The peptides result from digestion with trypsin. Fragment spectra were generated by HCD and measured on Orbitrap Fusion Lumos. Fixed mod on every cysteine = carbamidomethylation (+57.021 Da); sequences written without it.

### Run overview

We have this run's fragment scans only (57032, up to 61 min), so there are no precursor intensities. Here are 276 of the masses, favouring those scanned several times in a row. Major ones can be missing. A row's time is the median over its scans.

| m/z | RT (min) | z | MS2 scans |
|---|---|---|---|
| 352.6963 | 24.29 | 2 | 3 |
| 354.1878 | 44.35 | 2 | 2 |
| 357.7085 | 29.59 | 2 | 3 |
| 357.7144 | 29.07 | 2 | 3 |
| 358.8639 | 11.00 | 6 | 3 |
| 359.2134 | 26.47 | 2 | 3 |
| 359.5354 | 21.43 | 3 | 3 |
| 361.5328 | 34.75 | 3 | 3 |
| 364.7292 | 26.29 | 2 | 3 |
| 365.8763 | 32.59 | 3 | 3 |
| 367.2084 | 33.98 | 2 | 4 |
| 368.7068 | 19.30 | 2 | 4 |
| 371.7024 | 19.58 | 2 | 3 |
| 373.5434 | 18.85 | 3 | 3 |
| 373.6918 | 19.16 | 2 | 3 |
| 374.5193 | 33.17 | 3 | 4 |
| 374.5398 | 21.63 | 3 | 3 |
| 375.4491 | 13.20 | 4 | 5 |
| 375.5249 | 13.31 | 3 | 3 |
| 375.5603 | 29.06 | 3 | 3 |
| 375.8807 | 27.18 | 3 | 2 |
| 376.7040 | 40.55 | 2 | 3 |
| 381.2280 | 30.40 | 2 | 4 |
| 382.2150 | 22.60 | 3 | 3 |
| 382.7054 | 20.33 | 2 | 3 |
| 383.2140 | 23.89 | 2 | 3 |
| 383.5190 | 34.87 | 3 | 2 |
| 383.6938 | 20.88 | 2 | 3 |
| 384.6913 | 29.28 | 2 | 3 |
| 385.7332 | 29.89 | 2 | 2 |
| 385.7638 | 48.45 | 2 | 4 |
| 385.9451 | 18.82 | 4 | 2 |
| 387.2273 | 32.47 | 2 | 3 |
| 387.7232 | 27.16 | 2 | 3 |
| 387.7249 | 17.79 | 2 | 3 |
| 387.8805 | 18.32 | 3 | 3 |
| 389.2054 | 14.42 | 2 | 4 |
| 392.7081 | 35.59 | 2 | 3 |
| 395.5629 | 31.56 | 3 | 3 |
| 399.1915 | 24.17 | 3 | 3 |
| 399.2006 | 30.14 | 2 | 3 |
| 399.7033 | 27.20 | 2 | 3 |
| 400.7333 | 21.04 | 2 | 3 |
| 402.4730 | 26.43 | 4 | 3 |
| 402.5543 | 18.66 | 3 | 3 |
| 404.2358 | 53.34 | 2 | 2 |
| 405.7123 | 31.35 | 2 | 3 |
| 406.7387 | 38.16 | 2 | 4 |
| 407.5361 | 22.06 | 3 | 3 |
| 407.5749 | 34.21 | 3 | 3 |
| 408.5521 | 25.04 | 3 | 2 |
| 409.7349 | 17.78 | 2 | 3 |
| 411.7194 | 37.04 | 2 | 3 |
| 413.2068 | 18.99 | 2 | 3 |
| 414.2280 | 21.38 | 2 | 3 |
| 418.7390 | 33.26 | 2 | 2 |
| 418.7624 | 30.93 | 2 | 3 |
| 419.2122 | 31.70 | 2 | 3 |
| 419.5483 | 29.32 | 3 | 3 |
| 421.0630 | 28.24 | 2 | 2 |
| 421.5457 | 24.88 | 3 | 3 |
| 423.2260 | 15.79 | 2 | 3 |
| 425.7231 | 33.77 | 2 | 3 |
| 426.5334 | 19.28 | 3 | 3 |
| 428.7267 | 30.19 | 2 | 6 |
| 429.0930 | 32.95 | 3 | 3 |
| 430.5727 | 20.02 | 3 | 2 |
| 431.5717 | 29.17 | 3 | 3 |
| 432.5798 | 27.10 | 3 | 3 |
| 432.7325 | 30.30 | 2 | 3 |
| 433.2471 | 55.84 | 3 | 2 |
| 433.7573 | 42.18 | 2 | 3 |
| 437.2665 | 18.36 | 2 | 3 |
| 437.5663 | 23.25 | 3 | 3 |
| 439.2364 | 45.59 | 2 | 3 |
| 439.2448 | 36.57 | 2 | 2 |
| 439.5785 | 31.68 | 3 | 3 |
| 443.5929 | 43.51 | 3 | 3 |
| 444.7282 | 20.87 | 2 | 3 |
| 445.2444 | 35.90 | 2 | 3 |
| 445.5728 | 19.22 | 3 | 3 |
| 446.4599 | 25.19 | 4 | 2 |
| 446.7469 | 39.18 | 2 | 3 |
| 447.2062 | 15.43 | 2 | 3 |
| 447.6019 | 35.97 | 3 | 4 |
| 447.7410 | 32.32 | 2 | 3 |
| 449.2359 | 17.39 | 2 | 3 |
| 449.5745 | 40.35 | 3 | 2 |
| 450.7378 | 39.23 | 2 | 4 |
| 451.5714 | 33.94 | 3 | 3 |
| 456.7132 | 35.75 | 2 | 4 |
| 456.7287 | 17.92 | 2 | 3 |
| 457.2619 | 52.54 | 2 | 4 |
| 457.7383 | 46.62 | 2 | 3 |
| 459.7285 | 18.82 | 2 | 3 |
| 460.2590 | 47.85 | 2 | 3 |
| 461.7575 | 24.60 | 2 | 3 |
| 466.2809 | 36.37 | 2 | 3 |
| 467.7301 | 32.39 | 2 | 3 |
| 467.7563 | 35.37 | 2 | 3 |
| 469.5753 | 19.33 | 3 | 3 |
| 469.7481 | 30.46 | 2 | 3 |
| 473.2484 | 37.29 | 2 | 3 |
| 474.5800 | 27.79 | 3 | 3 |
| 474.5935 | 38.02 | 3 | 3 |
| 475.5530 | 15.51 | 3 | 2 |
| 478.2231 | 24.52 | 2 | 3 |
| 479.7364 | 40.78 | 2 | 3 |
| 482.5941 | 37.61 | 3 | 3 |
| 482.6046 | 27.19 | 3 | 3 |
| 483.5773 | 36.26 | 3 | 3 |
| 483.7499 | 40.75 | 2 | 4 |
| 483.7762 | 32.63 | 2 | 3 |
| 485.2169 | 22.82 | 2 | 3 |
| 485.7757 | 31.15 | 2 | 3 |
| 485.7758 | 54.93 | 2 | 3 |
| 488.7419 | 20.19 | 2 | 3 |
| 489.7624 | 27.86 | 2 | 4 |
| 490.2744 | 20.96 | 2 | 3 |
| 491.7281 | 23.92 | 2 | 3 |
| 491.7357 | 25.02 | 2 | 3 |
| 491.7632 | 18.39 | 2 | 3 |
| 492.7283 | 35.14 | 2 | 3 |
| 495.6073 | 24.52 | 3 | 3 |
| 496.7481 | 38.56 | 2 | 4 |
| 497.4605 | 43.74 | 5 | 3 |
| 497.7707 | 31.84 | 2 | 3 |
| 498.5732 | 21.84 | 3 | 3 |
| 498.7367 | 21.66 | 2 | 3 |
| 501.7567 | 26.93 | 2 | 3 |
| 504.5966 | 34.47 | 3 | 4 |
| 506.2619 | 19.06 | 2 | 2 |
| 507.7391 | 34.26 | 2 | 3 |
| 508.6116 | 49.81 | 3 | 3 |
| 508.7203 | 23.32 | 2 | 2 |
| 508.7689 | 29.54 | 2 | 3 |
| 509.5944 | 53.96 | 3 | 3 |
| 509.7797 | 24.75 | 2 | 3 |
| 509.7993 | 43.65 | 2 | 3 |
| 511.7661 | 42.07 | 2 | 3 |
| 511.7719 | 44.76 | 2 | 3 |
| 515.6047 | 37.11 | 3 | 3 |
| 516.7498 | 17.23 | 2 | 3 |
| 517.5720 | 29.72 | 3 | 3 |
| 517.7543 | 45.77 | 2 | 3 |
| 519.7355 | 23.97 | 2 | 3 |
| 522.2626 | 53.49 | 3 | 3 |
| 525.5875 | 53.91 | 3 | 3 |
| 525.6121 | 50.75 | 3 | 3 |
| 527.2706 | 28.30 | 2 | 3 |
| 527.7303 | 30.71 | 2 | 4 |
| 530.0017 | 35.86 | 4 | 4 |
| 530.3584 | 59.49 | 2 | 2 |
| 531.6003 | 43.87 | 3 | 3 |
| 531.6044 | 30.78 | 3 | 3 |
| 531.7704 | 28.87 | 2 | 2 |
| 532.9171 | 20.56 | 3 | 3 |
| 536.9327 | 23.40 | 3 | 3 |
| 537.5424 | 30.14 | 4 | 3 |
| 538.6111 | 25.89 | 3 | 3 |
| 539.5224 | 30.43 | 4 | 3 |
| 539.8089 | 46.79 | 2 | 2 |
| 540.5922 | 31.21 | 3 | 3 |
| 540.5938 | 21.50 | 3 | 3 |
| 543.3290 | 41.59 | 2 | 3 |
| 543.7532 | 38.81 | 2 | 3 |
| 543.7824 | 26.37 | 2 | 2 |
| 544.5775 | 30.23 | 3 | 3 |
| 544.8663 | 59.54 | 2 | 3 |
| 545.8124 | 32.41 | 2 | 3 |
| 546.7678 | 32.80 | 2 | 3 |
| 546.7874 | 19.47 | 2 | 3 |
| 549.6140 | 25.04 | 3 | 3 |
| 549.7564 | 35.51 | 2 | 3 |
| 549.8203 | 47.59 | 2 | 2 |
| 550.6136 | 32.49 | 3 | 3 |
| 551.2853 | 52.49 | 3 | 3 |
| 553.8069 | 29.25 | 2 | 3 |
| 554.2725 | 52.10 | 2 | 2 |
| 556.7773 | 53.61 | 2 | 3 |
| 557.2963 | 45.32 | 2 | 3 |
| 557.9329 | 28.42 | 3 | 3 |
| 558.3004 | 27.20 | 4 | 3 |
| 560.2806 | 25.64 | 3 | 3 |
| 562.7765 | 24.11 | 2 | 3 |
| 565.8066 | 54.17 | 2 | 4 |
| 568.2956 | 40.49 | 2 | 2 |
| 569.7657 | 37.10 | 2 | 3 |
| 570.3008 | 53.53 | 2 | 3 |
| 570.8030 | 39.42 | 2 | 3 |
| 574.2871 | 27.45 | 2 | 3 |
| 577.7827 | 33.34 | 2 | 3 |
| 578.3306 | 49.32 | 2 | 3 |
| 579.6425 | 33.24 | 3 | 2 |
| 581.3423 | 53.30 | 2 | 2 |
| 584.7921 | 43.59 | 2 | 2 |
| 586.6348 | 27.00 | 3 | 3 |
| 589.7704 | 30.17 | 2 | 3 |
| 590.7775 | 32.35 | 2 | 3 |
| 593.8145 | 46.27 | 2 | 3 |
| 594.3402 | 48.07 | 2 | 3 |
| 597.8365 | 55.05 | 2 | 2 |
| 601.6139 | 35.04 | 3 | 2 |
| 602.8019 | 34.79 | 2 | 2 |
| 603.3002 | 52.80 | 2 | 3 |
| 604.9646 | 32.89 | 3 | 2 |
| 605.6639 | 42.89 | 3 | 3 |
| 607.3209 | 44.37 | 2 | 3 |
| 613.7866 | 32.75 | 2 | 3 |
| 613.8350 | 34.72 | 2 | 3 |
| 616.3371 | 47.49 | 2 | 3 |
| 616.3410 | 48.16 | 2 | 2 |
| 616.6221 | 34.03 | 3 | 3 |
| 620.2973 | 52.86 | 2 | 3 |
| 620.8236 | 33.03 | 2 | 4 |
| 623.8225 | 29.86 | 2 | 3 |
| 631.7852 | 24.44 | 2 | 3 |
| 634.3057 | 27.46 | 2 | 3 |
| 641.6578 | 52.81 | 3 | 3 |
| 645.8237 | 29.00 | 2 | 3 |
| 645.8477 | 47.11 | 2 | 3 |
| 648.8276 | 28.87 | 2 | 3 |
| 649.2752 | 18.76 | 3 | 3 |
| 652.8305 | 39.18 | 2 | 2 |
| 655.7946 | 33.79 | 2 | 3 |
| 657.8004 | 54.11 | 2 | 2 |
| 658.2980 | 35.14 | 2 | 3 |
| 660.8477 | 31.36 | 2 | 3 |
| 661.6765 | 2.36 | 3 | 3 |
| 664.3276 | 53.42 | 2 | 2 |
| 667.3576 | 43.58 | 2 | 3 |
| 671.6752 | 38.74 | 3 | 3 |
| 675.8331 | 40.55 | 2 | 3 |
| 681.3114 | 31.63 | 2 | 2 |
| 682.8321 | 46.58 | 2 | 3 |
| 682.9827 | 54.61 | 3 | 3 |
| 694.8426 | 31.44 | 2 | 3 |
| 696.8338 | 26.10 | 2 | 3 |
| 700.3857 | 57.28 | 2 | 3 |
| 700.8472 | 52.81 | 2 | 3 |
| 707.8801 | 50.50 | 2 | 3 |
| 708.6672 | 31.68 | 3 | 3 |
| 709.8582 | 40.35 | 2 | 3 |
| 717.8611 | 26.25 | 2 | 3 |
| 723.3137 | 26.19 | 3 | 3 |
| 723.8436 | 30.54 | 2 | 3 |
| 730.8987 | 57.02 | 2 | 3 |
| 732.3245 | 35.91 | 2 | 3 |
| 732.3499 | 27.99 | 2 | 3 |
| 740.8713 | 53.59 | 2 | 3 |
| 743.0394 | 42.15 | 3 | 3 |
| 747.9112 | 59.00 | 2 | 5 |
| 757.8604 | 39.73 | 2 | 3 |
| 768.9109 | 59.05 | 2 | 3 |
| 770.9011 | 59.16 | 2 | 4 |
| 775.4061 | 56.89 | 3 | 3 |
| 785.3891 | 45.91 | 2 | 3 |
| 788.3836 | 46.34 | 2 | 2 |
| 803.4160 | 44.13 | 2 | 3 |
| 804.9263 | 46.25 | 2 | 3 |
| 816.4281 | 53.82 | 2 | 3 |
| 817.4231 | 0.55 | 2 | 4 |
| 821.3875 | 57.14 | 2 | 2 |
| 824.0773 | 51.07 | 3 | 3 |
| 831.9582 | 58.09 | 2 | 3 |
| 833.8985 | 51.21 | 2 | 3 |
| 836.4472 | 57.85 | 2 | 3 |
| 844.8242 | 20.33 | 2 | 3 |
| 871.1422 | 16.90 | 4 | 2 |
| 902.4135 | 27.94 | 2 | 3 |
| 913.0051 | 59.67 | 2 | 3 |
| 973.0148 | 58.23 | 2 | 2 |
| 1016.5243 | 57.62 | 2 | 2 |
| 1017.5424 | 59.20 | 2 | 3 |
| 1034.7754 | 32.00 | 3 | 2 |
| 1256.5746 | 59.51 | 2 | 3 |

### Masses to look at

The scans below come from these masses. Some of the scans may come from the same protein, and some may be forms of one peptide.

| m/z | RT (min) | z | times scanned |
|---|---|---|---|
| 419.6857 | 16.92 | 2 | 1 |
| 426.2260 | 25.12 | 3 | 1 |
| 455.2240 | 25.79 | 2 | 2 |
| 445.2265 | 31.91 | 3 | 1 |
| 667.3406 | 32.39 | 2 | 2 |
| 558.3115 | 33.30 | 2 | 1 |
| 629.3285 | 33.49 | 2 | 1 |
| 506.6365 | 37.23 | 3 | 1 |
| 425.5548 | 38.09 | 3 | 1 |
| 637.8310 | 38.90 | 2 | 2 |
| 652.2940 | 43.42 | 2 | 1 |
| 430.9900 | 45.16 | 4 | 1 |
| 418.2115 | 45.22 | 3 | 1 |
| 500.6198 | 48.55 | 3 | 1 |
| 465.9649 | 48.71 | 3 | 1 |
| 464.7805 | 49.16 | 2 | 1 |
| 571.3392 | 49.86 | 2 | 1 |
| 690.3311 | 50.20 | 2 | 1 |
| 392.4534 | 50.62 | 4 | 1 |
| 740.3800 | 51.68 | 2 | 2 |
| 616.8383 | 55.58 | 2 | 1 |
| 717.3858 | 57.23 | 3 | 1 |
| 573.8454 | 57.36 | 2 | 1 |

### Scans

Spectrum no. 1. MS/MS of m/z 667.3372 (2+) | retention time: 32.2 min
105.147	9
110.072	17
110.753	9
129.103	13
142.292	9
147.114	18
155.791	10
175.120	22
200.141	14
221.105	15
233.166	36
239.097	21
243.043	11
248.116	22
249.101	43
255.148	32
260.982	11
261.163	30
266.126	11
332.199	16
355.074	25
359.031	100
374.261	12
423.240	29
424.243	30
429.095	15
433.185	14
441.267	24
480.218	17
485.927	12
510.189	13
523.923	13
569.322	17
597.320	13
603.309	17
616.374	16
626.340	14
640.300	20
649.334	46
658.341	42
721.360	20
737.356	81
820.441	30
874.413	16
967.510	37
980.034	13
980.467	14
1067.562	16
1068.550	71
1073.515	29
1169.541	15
Peptide candidates: {"FLAQHPGYDASK": "99%"}
What each peak is:
737.356  y7
658.341  precursor-H2O++
233.166  a2
261.163  b2
1073.515  y10
640.300  y6
147.114  y1
569.322  a5
110.072  imm H
332.199  b3
874.413  y8
1169.541  b11-H2O
129.103  y1-H2O
597.320  b5

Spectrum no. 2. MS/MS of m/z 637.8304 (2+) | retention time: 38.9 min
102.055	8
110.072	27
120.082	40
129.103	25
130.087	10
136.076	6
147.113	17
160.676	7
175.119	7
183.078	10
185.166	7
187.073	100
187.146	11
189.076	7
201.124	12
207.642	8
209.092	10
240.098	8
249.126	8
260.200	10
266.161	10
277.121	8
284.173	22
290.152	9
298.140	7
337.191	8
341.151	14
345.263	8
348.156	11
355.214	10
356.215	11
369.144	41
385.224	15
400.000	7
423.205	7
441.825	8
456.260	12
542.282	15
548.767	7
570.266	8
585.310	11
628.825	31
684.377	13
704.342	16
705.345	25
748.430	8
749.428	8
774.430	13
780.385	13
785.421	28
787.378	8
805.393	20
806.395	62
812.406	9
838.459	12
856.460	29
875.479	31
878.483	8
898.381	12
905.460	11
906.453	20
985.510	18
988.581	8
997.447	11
Peptide candidates: {"AAFEATVEAHTK": "98%"}
What each peak is:
120.082  imm F
628.825  precursor-H2O++
856.460  y8
785.421  y7
110.072  imm H
129.103  y1-H2O
985.510  y9
147.113  y1
385.224  y3
684.377  y6
456.260  y4
838.459  y8-H2O
348.156  internal AFE
585.310  y5
130.087  y1-NH3
290.152  b3
102.055  imm E

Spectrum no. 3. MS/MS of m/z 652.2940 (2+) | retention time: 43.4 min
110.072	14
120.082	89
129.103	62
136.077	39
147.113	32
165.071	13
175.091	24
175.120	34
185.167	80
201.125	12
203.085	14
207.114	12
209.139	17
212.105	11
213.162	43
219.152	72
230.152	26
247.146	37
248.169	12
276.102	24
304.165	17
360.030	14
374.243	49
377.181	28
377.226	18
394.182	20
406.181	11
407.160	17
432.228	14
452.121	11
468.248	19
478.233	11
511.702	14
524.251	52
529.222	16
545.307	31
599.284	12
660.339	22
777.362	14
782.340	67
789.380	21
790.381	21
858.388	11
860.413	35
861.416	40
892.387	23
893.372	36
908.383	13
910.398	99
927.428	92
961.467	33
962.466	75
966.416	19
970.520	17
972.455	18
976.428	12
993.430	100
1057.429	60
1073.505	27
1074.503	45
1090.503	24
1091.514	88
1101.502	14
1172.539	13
Peptide candidates: {"MAENNFEGYTK": "90%"}
What each peak is:
120.082  imm F
129.103  y1-H2O
136.077  imm Y
147.113  y1
230.152  y2-H2O
175.091  a2
468.248  y4
972.455  y8
1101.502  y9
203.085  b2
1172.539  y10
858.388  y7

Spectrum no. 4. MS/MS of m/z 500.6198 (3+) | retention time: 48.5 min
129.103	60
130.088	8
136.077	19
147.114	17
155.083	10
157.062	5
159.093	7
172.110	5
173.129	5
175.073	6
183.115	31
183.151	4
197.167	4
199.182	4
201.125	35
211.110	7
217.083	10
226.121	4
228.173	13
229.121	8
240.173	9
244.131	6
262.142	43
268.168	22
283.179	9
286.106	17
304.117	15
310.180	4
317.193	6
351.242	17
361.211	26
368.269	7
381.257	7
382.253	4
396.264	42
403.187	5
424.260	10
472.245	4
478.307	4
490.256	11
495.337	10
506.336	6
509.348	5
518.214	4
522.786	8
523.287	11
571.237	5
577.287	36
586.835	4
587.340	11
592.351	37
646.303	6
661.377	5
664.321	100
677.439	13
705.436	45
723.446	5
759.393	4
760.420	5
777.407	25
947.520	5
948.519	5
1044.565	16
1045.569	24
Peptide candidates: {"EVVKPGILSSEVDK": "99%"}
What each peak is:
664.321  y6
129.103  y1-H2O
705.436  b7-H2O
262.142  y2
396.264  internal KPGI
592.351  b6-H2O
577.287  y5
201.125  a2
361.211  y3
777.407  y7
268.168  b5-H2O++
147.114  y1
286.106  internal SSE-H2O
1044.565  y10
304.117  internal SSE
228.173  internal VK
490.256  y4
523.287  y10++ M+1
155.083  internal PG
217.083  internal SE
283.179  internal KPG
130.088  y1-NH3
522.786  y10++
229.121  b2
211.110  b2-H2O
175.073  internal SS
244.131  y2-H2O
948.519  y9 M+1
947.520  y9
723.446  b7
403.187  internal SSEV
157.062  internal SS-H2O
586.835  y11++
472.245  y4-H2O
310.180  b3-H2O
759.393  y7-H2O

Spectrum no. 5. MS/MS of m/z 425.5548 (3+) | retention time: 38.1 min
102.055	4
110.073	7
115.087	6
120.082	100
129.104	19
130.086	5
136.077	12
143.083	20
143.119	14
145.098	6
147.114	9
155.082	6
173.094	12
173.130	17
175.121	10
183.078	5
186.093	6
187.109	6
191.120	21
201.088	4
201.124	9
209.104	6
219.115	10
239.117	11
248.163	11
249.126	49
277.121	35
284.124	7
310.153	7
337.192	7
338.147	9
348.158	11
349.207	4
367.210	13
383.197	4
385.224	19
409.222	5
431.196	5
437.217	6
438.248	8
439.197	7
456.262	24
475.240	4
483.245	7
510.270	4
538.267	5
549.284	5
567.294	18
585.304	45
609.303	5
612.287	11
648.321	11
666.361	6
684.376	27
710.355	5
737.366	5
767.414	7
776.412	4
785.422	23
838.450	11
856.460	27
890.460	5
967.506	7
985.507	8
Same neutral mass as scan 2, in a different charge state. Recurring here: scan 2's y1, y3, y4, y5, y6, y7, y8 and y9.
Peptide candidates: {"AAFEATVEAHTK": "99%"}
What each peak is:
120.082  imm F
249.126  internal FE-CO
585.304  y5
277.121  internal FE
856.460  y8
684.376  y6
456.262  y4
785.422  y7
191.120  internal AF-CO
143.083  b2
385.224  y3
129.104  y1-H2O
567.294  y5-H2O
173.130  internal TV-CO
367.210  y3-H2O
173.094  internal AT
348.158  internal AFE
239.117  internal HT
838.450  y8-H2O
248.163  y2
219.115  internal AF
201.124  internal TV
338.147  internal EAH
147.114  y1
985.507  y9
438.248  y4-H2O
767.414  y7-H2O
110.073  imm H
310.153  internal AHT
439.197  internal EAHT
209.104  internal AH
155.082  internal AT-H2O
666.361  y6-H2O
115.087  a2
145.098  internal AT-CO
437.217  internal VEAH
130.086  y1-NH3
183.078  internal EA-H2O
102.055  imm E
201.088  internal EA

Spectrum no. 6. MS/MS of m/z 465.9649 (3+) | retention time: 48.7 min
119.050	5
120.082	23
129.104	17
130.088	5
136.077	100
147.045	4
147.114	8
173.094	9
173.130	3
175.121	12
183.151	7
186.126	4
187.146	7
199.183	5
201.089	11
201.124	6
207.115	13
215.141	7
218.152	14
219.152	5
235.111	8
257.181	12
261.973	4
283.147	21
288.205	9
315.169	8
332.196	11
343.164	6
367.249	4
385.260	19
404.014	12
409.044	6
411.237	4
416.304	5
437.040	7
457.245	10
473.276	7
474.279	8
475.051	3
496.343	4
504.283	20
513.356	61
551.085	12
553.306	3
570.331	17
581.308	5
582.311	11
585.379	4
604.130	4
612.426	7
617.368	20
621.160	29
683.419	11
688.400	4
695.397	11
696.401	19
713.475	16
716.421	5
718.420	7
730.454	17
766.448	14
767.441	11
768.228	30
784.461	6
Peptide candidates: {"KVNDILTVPLRK": "99%"}
What each peak is:
513.356  y4
129.104  y1-H2O
570.331  b5
713.475  y6
766.448  b7-H2O
257.181  y4++
767.441  b7-NH3
683.419  b6
457.245  b4
147.114  y1
612.426  y5
343.164  internal NDI
784.461  b7
416.304  y3
130.088  y1-NH3
367.249  internal PLR
553.306  b5-NH3

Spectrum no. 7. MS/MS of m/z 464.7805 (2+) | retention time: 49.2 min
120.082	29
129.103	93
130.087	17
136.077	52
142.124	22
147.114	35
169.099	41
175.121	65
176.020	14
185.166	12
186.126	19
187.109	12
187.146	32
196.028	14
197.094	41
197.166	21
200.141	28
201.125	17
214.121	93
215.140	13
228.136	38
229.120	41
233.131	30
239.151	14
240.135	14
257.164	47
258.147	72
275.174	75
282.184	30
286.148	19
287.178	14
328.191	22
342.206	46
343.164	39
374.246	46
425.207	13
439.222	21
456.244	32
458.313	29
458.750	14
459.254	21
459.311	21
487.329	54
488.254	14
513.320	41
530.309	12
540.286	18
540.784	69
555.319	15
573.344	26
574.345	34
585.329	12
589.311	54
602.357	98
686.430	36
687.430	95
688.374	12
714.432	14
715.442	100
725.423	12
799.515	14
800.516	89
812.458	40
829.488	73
Peptide candidates: {"VNIDLVQK": "99%"}
What each peak is:
715.442  y6
602.357  y5
129.103  y1-H2O
214.121  b2
275.174  y2
829.488  y7
258.147  y2-NH3
487.329  y4
257.164  y2-H2O
374.246  y3
342.206  internal IDL
197.094  b2-NH3
812.458  y7-NH3
343.164  internal NID
147.114  y1
328.191  internal DLV
186.126  a2
130.087  y1-NH3
555.319  b5
425.207  b4-NH3
585.329  y5-NH3

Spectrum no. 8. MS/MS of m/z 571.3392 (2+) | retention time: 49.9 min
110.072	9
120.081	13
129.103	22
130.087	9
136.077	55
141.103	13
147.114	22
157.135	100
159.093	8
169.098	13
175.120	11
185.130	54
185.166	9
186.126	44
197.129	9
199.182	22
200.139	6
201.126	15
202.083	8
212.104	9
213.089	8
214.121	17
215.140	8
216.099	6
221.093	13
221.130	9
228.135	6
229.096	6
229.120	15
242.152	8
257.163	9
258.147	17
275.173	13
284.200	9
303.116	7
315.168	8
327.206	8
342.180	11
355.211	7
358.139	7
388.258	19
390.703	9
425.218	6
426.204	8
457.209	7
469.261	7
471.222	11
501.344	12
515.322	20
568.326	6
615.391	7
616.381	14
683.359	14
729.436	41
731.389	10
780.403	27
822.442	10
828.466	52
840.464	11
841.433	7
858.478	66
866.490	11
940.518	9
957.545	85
Peptide candidates: {"AIVENNLLQK": "99%"}
What each peak is:
157.135  a2
957.545  y8
858.478  y7
185.130  b2
729.436  y6
147.114  y1
129.103  y1-H2O
388.258  y3
258.147  y2-NH3
201.126  internal VE-CO
229.120  internal VE
275.173  y2
501.344  y4
840.464  y7-H2O
342.180  internal NNL
471.222  internal ENNL
257.163  y2-H2O
940.518  y8-NH3
284.200  b3
130.087  y1-NH3
242.152  internal LQ
615.391  y5
358.139  internal ENN
457.209  internal VENN
228.135  internal NL
200.139  internal NL-CO
229.096  internal NN

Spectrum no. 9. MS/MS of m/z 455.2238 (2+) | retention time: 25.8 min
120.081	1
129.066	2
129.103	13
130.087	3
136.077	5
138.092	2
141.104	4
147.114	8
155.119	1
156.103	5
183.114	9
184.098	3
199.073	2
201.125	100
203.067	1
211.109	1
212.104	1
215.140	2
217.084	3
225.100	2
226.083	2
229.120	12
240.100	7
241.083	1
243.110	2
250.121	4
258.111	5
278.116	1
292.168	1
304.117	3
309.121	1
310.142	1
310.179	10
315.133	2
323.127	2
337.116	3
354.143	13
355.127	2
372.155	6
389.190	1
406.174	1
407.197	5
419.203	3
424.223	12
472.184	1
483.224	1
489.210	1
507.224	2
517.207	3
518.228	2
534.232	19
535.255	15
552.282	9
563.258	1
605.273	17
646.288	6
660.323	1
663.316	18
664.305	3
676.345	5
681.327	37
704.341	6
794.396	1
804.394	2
Peptide candidates: {"DLEQNYK": "99%"}
What each peak is:
201.125  a2
681.327  y5
663.316  y5-H2O
535.255  y4-NH3
354.143  internal EQN-H2O
129.103  y1-H2O
424.223  y3
229.120  b2
310.179  y2
552.282  y4
147.114  y1
240.100  internal EQ-H2O
372.155  internal EQN
258.111  internal EQ
407.197  y3-NH3
136.077  imm Y
250.121  internal NY-CO
130.087  y1-NH3
664.305  y5-NH3
243.110  internal QN
406.174  internal QNY
278.116  internal NY
292.168  y2-H2O
211.109  b2-H2O

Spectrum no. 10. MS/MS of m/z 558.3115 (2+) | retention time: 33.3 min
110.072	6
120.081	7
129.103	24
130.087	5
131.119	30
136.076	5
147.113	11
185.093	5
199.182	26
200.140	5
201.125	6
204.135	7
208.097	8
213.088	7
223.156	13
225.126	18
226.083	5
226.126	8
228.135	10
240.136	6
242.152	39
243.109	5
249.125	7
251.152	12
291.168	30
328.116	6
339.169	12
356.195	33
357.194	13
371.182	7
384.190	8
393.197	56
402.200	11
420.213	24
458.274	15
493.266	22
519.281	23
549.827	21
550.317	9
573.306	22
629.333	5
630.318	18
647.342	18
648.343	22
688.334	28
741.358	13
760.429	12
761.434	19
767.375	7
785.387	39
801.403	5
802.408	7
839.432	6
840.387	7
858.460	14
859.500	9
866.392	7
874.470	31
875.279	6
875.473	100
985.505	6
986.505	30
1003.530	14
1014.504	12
Peptide candidates: {"IQNIQVESGK": "99%"}
What each peak is:
242.152  b2
356.195  b3
874.470  y8
291.168  y3
129.103  y1-H2O
420.213  y4
519.281  y5
630.318  y6-NH3
647.342  y6
225.126  b2-NH3
339.169  b3-NH3
760.429  y7
402.200  y4-H2O
147.113  y1
204.135  y2
985.505  y9-NH3
629.333  y6-H2O
130.087  y1-NH3

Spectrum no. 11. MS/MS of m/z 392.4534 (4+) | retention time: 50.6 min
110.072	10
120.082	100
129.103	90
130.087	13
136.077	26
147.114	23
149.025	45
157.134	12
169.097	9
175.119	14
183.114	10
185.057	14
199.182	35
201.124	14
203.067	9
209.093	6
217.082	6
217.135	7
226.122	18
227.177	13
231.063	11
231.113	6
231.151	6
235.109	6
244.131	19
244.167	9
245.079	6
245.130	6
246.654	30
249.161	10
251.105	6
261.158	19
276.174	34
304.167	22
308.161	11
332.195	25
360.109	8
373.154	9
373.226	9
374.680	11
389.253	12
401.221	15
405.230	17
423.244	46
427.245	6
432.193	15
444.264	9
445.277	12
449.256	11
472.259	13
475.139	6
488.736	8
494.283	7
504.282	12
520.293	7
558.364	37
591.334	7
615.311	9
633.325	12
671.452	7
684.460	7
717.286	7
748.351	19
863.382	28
Peptide candidates: {"FKFPALDDEDKNK": "99%"}
What each peak is:
120.082  imm F
129.103  y1-H2O
423.244  b3
276.174  b2
863.382  y7
147.114  y1
261.158  y2
244.131  y2-NH3
748.351  y6
405.230  b3-H2O
432.193  y7++
401.221  b7-H2O++
130.087  y1-NH3
633.325  y5
389.253  y3
504.282  y4
231.063  internal DD
374.680  y6++
308.161  y5-H2O++
169.097  internal PA
615.311  y5-H2O
444.264  internal KFPA
203.067  internal DD-CO
373.226  internal KFP
360.109  internal DDE
488.736  y8++
520.293  b4
217.135  internal FP-CO
591.334  b5
245.130  internal FP
245.079  internal DE
217.082  internal DE-CO

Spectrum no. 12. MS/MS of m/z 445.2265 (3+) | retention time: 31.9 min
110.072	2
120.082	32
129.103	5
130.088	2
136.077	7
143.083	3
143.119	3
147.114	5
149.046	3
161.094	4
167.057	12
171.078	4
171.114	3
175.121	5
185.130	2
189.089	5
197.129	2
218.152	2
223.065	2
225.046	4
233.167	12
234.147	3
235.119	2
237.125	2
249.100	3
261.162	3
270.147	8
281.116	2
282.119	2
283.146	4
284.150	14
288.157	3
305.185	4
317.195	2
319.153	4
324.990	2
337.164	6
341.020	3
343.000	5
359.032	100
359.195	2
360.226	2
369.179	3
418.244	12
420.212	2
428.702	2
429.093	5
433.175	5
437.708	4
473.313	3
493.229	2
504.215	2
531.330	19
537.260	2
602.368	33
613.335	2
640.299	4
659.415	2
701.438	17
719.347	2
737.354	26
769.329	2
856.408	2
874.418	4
Same neutral mass as scan 1, at another charge and at about the same time. Shared peaks include scan 1's b2, y1, y6, y7 and y8.
Peptide candidates: {"FLAQHPGYDASK": "99%"}
What each peak is:
120.082  imm F
737.354  y7
233.167  a2
136.077  imm Y
337.164  internal AQH
129.103  y1-H2O
433.175  internal PGYD
147.114  y1
640.299  y6
437.708  y8++
874.418  y8
305.185  y3
369.179  y7++
261.162  b2
288.157  y3-NH3
234.147  y2
856.408  y8-H2O
110.072  imm H
130.088  y1-NH3
428.702  y8-H2O++
504.215  internal PGYDA
420.212  y4
719.347  y7-H2O
493.229  y9-NH3++
537.260  y10++

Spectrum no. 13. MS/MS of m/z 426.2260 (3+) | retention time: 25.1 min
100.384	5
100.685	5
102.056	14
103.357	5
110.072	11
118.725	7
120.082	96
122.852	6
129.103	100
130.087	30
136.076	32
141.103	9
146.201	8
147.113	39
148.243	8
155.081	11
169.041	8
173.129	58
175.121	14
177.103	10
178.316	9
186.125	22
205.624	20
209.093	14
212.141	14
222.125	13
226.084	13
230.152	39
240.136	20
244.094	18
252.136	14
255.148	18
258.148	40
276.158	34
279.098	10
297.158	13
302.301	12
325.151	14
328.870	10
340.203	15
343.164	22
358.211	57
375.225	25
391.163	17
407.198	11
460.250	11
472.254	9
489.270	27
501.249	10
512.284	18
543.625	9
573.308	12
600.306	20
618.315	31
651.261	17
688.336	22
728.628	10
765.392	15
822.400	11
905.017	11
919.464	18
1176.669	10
Peptide candidates: {"TKQPGFENVEK": "99%"}
What each peak is:
129.103  y1-H2O
120.082  imm F
358.211  b3
258.148  y2-H2O
230.152  b2
147.113  y1
276.158  y2
618.315  y5
130.087  y1-NH3
489.270  y4
375.225  y3
343.164  internal ENV
600.306  y5-H2O
244.094  internal EN
919.464  y8
512.284  b5
391.163  internal FEN
340.203  b3-H2O
765.392  y6
325.151  internal ENV-H2O
102.056  imm E
212.141  b2-H2O
226.084  internal EN-H2O
155.081  internal PG
822.400  y7
501.249  b9++

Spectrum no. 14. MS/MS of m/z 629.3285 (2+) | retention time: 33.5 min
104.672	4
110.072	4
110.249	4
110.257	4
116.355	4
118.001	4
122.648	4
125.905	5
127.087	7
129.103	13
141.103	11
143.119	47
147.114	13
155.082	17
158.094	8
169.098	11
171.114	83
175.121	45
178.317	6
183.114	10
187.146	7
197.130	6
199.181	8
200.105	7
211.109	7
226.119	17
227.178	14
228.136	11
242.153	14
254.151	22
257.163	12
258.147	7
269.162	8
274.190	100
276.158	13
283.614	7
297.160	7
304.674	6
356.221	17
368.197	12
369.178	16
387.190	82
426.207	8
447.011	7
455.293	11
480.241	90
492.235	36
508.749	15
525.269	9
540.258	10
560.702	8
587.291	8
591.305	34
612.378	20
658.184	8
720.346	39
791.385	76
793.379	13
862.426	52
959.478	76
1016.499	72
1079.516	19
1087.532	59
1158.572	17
Peptide candidates: {"VAAGPAAEVSEEK": "99%"}
What each peak is:
480.241  y9++
171.114  b2
387.190  y3-H2O
791.385  y7
959.478  y9
1016.499  y10
1087.532  y11
862.426  y8
143.119  a2
720.346  y6
492.235  y4
591.305  y5
155.082  internal GP
1158.572  y12
226.119  internal AGP
369.178  internal PAAE
508.749  y10++
242.153  b3
147.114  y1
276.158  y2
129.103  y1-H2O
169.098  internal PA
141.103  internal PA-CO
258.147  y2-H2O
127.087  internal GP-CO
200.105  internal AAG
297.160  internal AAGP

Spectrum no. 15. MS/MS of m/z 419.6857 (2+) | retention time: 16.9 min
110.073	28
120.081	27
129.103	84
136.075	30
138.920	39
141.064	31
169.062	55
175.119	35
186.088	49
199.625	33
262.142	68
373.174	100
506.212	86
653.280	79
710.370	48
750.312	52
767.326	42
Peptide candidates: {"ANFDEDK": "99%"}
What each peak is:
373.174  y3-H2O
506.212  y4
129.103  y1-H2O
653.280  y5
262.142  y2
169.062  b2-NH3
186.088  b2
767.326  y6
120.081  imm F

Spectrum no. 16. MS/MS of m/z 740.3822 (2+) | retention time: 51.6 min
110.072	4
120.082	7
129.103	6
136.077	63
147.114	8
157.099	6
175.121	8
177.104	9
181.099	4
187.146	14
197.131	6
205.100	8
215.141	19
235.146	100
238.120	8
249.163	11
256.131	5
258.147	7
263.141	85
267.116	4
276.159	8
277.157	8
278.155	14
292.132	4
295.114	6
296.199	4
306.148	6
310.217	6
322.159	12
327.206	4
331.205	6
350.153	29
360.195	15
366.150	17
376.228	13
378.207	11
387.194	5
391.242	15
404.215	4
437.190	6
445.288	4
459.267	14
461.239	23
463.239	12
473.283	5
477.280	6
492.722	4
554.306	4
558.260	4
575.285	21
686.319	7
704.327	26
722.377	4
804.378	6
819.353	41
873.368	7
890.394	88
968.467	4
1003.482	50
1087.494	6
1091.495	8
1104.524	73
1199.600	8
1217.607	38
Peptide candidates: {"VYLTLADENGQEK": "90%"}
What each peak is:
235.146  a2
890.394  y8
263.141  b2
1104.524  y10
136.077  imm Y
1003.482  y9
819.353  y7
1217.607  y11
704.327  y6
461.239  y4
575.285  y5
215.141  internal LT
360.195  internal YLT-H2O
187.146  internal LT-CO
459.267  b4-H2O
376.228  b3
378.207  internal YLT
249.163  internal YL-CO
147.114  y1
276.159  y2
277.157  internal YL
1199.600  y11-H2O
686.319  y6-H2O
873.368  y8-NH3
258.147  y2-H2O
129.103  y1-H2O
437.190  y8-NH3++
1087.494  y10-NH3
197.131  internal LT-H2O
477.280  b4
387.194  y3-NH3
558.260  y5-NH3
404.215  y3

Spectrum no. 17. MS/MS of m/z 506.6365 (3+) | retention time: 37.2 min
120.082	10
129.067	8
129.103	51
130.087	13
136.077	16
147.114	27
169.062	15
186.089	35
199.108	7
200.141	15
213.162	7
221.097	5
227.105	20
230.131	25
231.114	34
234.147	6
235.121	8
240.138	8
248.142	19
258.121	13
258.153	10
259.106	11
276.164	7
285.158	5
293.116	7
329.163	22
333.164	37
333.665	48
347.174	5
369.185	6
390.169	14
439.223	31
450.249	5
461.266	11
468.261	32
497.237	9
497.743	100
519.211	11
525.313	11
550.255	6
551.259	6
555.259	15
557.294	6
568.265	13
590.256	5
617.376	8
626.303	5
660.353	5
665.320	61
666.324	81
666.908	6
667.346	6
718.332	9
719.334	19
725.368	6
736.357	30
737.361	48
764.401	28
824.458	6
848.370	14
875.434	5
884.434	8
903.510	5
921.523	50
Peptide candidates: {"GQVLAKPGSIVPHSK": "99%"}
What each peak is:
129.103  y1-H2O
921.523  y9
186.089  b2
468.261  y4
147.114  y1
169.062  b2-NH3
130.087  y1-NH3
461.266  y9++
525.313  y10++
617.376  y12++
666.908  y13++
234.147  y2
450.249  y4-H2O
285.158  b3
903.510  y9-H2O

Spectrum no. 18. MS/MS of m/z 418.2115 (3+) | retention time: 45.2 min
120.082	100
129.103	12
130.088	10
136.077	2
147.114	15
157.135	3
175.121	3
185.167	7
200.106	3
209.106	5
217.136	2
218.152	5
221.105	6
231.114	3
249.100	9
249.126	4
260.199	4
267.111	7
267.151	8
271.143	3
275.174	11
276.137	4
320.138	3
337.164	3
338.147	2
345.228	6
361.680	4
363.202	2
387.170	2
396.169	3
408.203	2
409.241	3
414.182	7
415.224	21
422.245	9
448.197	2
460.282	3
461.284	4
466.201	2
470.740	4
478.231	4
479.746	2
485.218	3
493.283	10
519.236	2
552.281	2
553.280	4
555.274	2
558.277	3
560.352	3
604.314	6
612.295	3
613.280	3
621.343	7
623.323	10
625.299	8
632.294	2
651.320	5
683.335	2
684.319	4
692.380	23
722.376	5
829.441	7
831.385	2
Peptide candidates: {"FFEHAQAFGAK": "99%"}
What each peak is:
120.082  imm F
692.380  y7
415.224  y8++
147.114  y1
129.103  y1-H2O
275.174  y3
493.283  y5
130.088  y1-NH3
249.100  internal EH-H2O
422.245  y4
267.151  a2
414.182  internal FEH
267.111  internal EH
621.343  y6
829.441  y8
604.314  y6-NH3
209.106  internal HA
218.152  y2
553.280  y10++
470.740  y9-H2O++
276.137  internal AFG
485.218  internal FEHA
337.164  internal HAQ
320.138  internal EHA-H2O
271.143  internal AQA
396.169  internal FEH-H2O
200.106  internal AQ
338.147  internal EHA
479.746  y9++
831.385  b7
408.203  internal HAQA
632.294  b5

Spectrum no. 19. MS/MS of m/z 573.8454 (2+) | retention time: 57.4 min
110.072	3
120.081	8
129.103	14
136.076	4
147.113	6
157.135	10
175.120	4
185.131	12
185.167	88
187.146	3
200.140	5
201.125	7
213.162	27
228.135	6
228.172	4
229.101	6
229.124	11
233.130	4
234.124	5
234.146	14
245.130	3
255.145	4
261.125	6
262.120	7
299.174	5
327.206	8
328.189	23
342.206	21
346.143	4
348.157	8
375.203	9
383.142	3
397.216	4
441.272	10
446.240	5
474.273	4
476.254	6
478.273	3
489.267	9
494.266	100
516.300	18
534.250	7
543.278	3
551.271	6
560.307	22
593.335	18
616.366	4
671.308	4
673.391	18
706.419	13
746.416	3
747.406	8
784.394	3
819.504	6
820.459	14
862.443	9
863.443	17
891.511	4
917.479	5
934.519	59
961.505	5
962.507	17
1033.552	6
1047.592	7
Peptide candidates: {"VIDLLVPYSK": "99%"}
What each peak is:
494.266  y4
185.167  a2
934.519  y8
213.162  b2
328.189  b3
342.206  internal IDL
593.335  y5
234.146  y2
129.103  y1-H2O
706.419  y6
441.272  b4
348.157  internal PYS
261.125  internal PY
147.113  y1
819.504  y7
476.254  y4-H2O
233.130  internal PY-CO
397.216  y3
136.076  imm Y

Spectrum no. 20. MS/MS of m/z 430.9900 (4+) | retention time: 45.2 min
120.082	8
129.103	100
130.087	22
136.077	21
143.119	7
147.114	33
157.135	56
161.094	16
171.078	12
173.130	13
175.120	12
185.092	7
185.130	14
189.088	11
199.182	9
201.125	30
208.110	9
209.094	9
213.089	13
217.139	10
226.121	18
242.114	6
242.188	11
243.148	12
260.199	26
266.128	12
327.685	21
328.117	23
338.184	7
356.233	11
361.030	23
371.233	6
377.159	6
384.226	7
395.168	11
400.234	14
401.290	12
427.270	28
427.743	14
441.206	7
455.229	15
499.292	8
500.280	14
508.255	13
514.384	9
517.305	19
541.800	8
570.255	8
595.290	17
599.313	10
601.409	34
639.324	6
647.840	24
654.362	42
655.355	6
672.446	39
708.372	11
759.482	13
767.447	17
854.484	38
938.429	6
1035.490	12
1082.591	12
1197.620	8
Peptide candidates: {"ALKNPDDLSLHQELK": "99%"}
What each peak is:
129.103  y1-H2O
157.135  a2
654.362  y5
854.484  y7
147.114  y1
201.125  internal LS
427.270  b4
260.199  y2
647.840  y11++
328.117  internal PDD
130.087  y1-NH3
327.685  y5++
517.305  y4
767.447  y6
455.229  internal KNPD
427.743  y7++
185.130  b2
500.280  y4-NH3
213.089  internal PD
508.255  internal LHQE
173.130  internal LS-CO
1082.591  y9
243.148  internal KN
266.128  internal HQ
242.188  y2-H2O
395.168  internal HQE
356.233  internal LKN
599.313  y10++
499.292  y4-H2O
541.800  y9++
1197.620  y10
185.092  internal PD-CO
338.184  internal SLH
384.226  y6++
377.159  internal HQE-H2O
639.324  y11-NH3++
371.233  y3-H2O
Probable co-eluting peptide: TSASIILR, charge 2, m/z 430.77; its peaks: y1 175.120, b2 189.088, y3 401.290, y5 601.409, y6 672.446, y7 759.482

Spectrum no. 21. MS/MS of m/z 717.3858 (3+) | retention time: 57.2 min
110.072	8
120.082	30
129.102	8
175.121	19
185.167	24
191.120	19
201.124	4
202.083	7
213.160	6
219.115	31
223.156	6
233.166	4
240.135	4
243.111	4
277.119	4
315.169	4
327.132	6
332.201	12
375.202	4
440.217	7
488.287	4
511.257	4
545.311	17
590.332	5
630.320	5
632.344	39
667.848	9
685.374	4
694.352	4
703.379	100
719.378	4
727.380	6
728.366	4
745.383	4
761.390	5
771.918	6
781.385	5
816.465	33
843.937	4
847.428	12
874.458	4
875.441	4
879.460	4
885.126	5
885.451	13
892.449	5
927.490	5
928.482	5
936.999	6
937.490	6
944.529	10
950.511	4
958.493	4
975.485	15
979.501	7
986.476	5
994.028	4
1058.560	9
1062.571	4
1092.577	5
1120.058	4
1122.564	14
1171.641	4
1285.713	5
Peptide candidates: {"FALFEKENLNQIASGIAER": "99%"}
What each peak is:
703.379  y7
632.344  y6
816.465  y8
219.115  b2
120.082  imm F
191.120  a2
175.121  y1
545.311  y5
332.201  b3
944.529  y9
1058.560  y10
667.848  b11++
979.501  b8
771.918  y14++
927.490  y9-NH3
1092.577  b9
1285.713  y12
243.111  internal NQ
277.119  internal FE
488.287  y4
375.202  y3
1171.641  y11
719.378  b6-NH3
685.374  y7-H2O

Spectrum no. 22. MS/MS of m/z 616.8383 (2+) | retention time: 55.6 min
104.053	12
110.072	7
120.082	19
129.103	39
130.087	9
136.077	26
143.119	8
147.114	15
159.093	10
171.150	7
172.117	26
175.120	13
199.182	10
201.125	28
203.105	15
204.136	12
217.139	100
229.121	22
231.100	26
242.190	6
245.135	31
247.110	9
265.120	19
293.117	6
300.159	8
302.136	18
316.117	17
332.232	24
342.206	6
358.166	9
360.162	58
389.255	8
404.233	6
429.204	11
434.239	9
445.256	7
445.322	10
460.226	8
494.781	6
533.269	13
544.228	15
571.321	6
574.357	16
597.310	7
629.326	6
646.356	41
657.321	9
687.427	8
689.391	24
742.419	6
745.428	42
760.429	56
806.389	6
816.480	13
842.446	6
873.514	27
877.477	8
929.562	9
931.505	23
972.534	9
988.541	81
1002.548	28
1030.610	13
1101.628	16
Peptide candidates: {"MLDIADELKGK": "99%"}
What each peak is:
217.139  a2
988.541  y9
360.162  b3
760.429  y7
129.103  y1-H2O
245.135  b2
201.125  internal LD-CO
873.514  y8
332.232  y3
689.391  y6
229.121  internal LD
316.117  internal ADE
1101.628  y10
574.357  y5
147.114  y1
104.053  imm M
204.136  y2
429.204  internal IADE
445.322  y4
130.087  y1-NH3
358.166  internal DEL
300.159  internal DIA
342.206  internal LDI
742.419  y7-H2O
242.190  internal LK

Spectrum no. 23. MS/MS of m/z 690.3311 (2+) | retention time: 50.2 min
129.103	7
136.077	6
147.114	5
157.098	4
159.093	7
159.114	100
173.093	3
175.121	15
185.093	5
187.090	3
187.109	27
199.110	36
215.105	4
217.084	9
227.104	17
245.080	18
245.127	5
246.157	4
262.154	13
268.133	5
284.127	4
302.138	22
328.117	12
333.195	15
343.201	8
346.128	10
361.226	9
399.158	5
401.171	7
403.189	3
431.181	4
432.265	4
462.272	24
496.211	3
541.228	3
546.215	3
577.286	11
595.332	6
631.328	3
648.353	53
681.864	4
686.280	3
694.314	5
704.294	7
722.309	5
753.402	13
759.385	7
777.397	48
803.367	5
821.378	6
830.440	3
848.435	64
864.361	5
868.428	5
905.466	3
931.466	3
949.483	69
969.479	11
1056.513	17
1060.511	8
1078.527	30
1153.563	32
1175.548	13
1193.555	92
Peptide candidates: {"SVDETAQ[Deamidated]WTVSR": "99%"}
What each peak is:
159.114  a2
1193.555  y10
949.483  y8
848.435  y7
648.353  y5
777.397  y6
1078.527  y9
187.109  b2
462.272  y4
302.138  b3
245.080  internal DE
175.121  y1
1175.548  y10-H2O
262.154  y2
328.117  internal DET-H2O
346.128  internal DET
217.084  internal DE-CO
361.226  y3
1060.511  y9-H2O
159.093  imm W
759.385  y6-H2O
245.127  y2-NH3
431.181  b4
284.127  b3-H2O
215.105  internal VD
931.466  y8-H2O
631.328  y5-NH3
173.093  internal TA
403.189  a4

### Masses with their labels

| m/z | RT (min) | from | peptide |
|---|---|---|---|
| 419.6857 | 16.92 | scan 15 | ANFDEDK |
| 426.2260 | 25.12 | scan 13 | TKQPGFENVEK |
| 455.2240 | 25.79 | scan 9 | DLEQNYK |
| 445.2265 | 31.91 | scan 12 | FLAQHPGYDASK |
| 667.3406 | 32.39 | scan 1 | FLAQHPGYDASK |
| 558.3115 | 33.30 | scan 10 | IQNIQVESGK |
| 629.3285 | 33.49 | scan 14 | VAAGPAAEVSEEK |
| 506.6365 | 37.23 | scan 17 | GQVLAKPGSIVPHSK |
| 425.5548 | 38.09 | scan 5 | AAFEATVEAHTK |
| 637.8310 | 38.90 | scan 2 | AAFEATVEAHTK |
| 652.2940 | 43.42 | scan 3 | MAENNFEGYTK |
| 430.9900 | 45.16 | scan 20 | ALKNPDDLSLHQELK |
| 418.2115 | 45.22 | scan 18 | FFEHAQAFGAK |
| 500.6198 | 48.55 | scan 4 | EVVKPGILSSEVDK |
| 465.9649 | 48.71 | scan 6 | KVNDILTVPLRK |
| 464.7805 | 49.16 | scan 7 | VNIDLVQK |
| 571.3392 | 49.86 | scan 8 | AIVENNLLQK |
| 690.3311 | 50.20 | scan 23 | SVDETAQ[Deamidated]WTVSR |
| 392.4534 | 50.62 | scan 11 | FKFPALDDEDKNK |
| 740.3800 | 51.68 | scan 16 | VYLTLADENGQEK |
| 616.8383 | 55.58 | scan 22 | MLDIADELKGK |
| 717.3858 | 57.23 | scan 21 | FALFEKENLNQIASGIAER |
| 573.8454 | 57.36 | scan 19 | VIDLLVPYSK |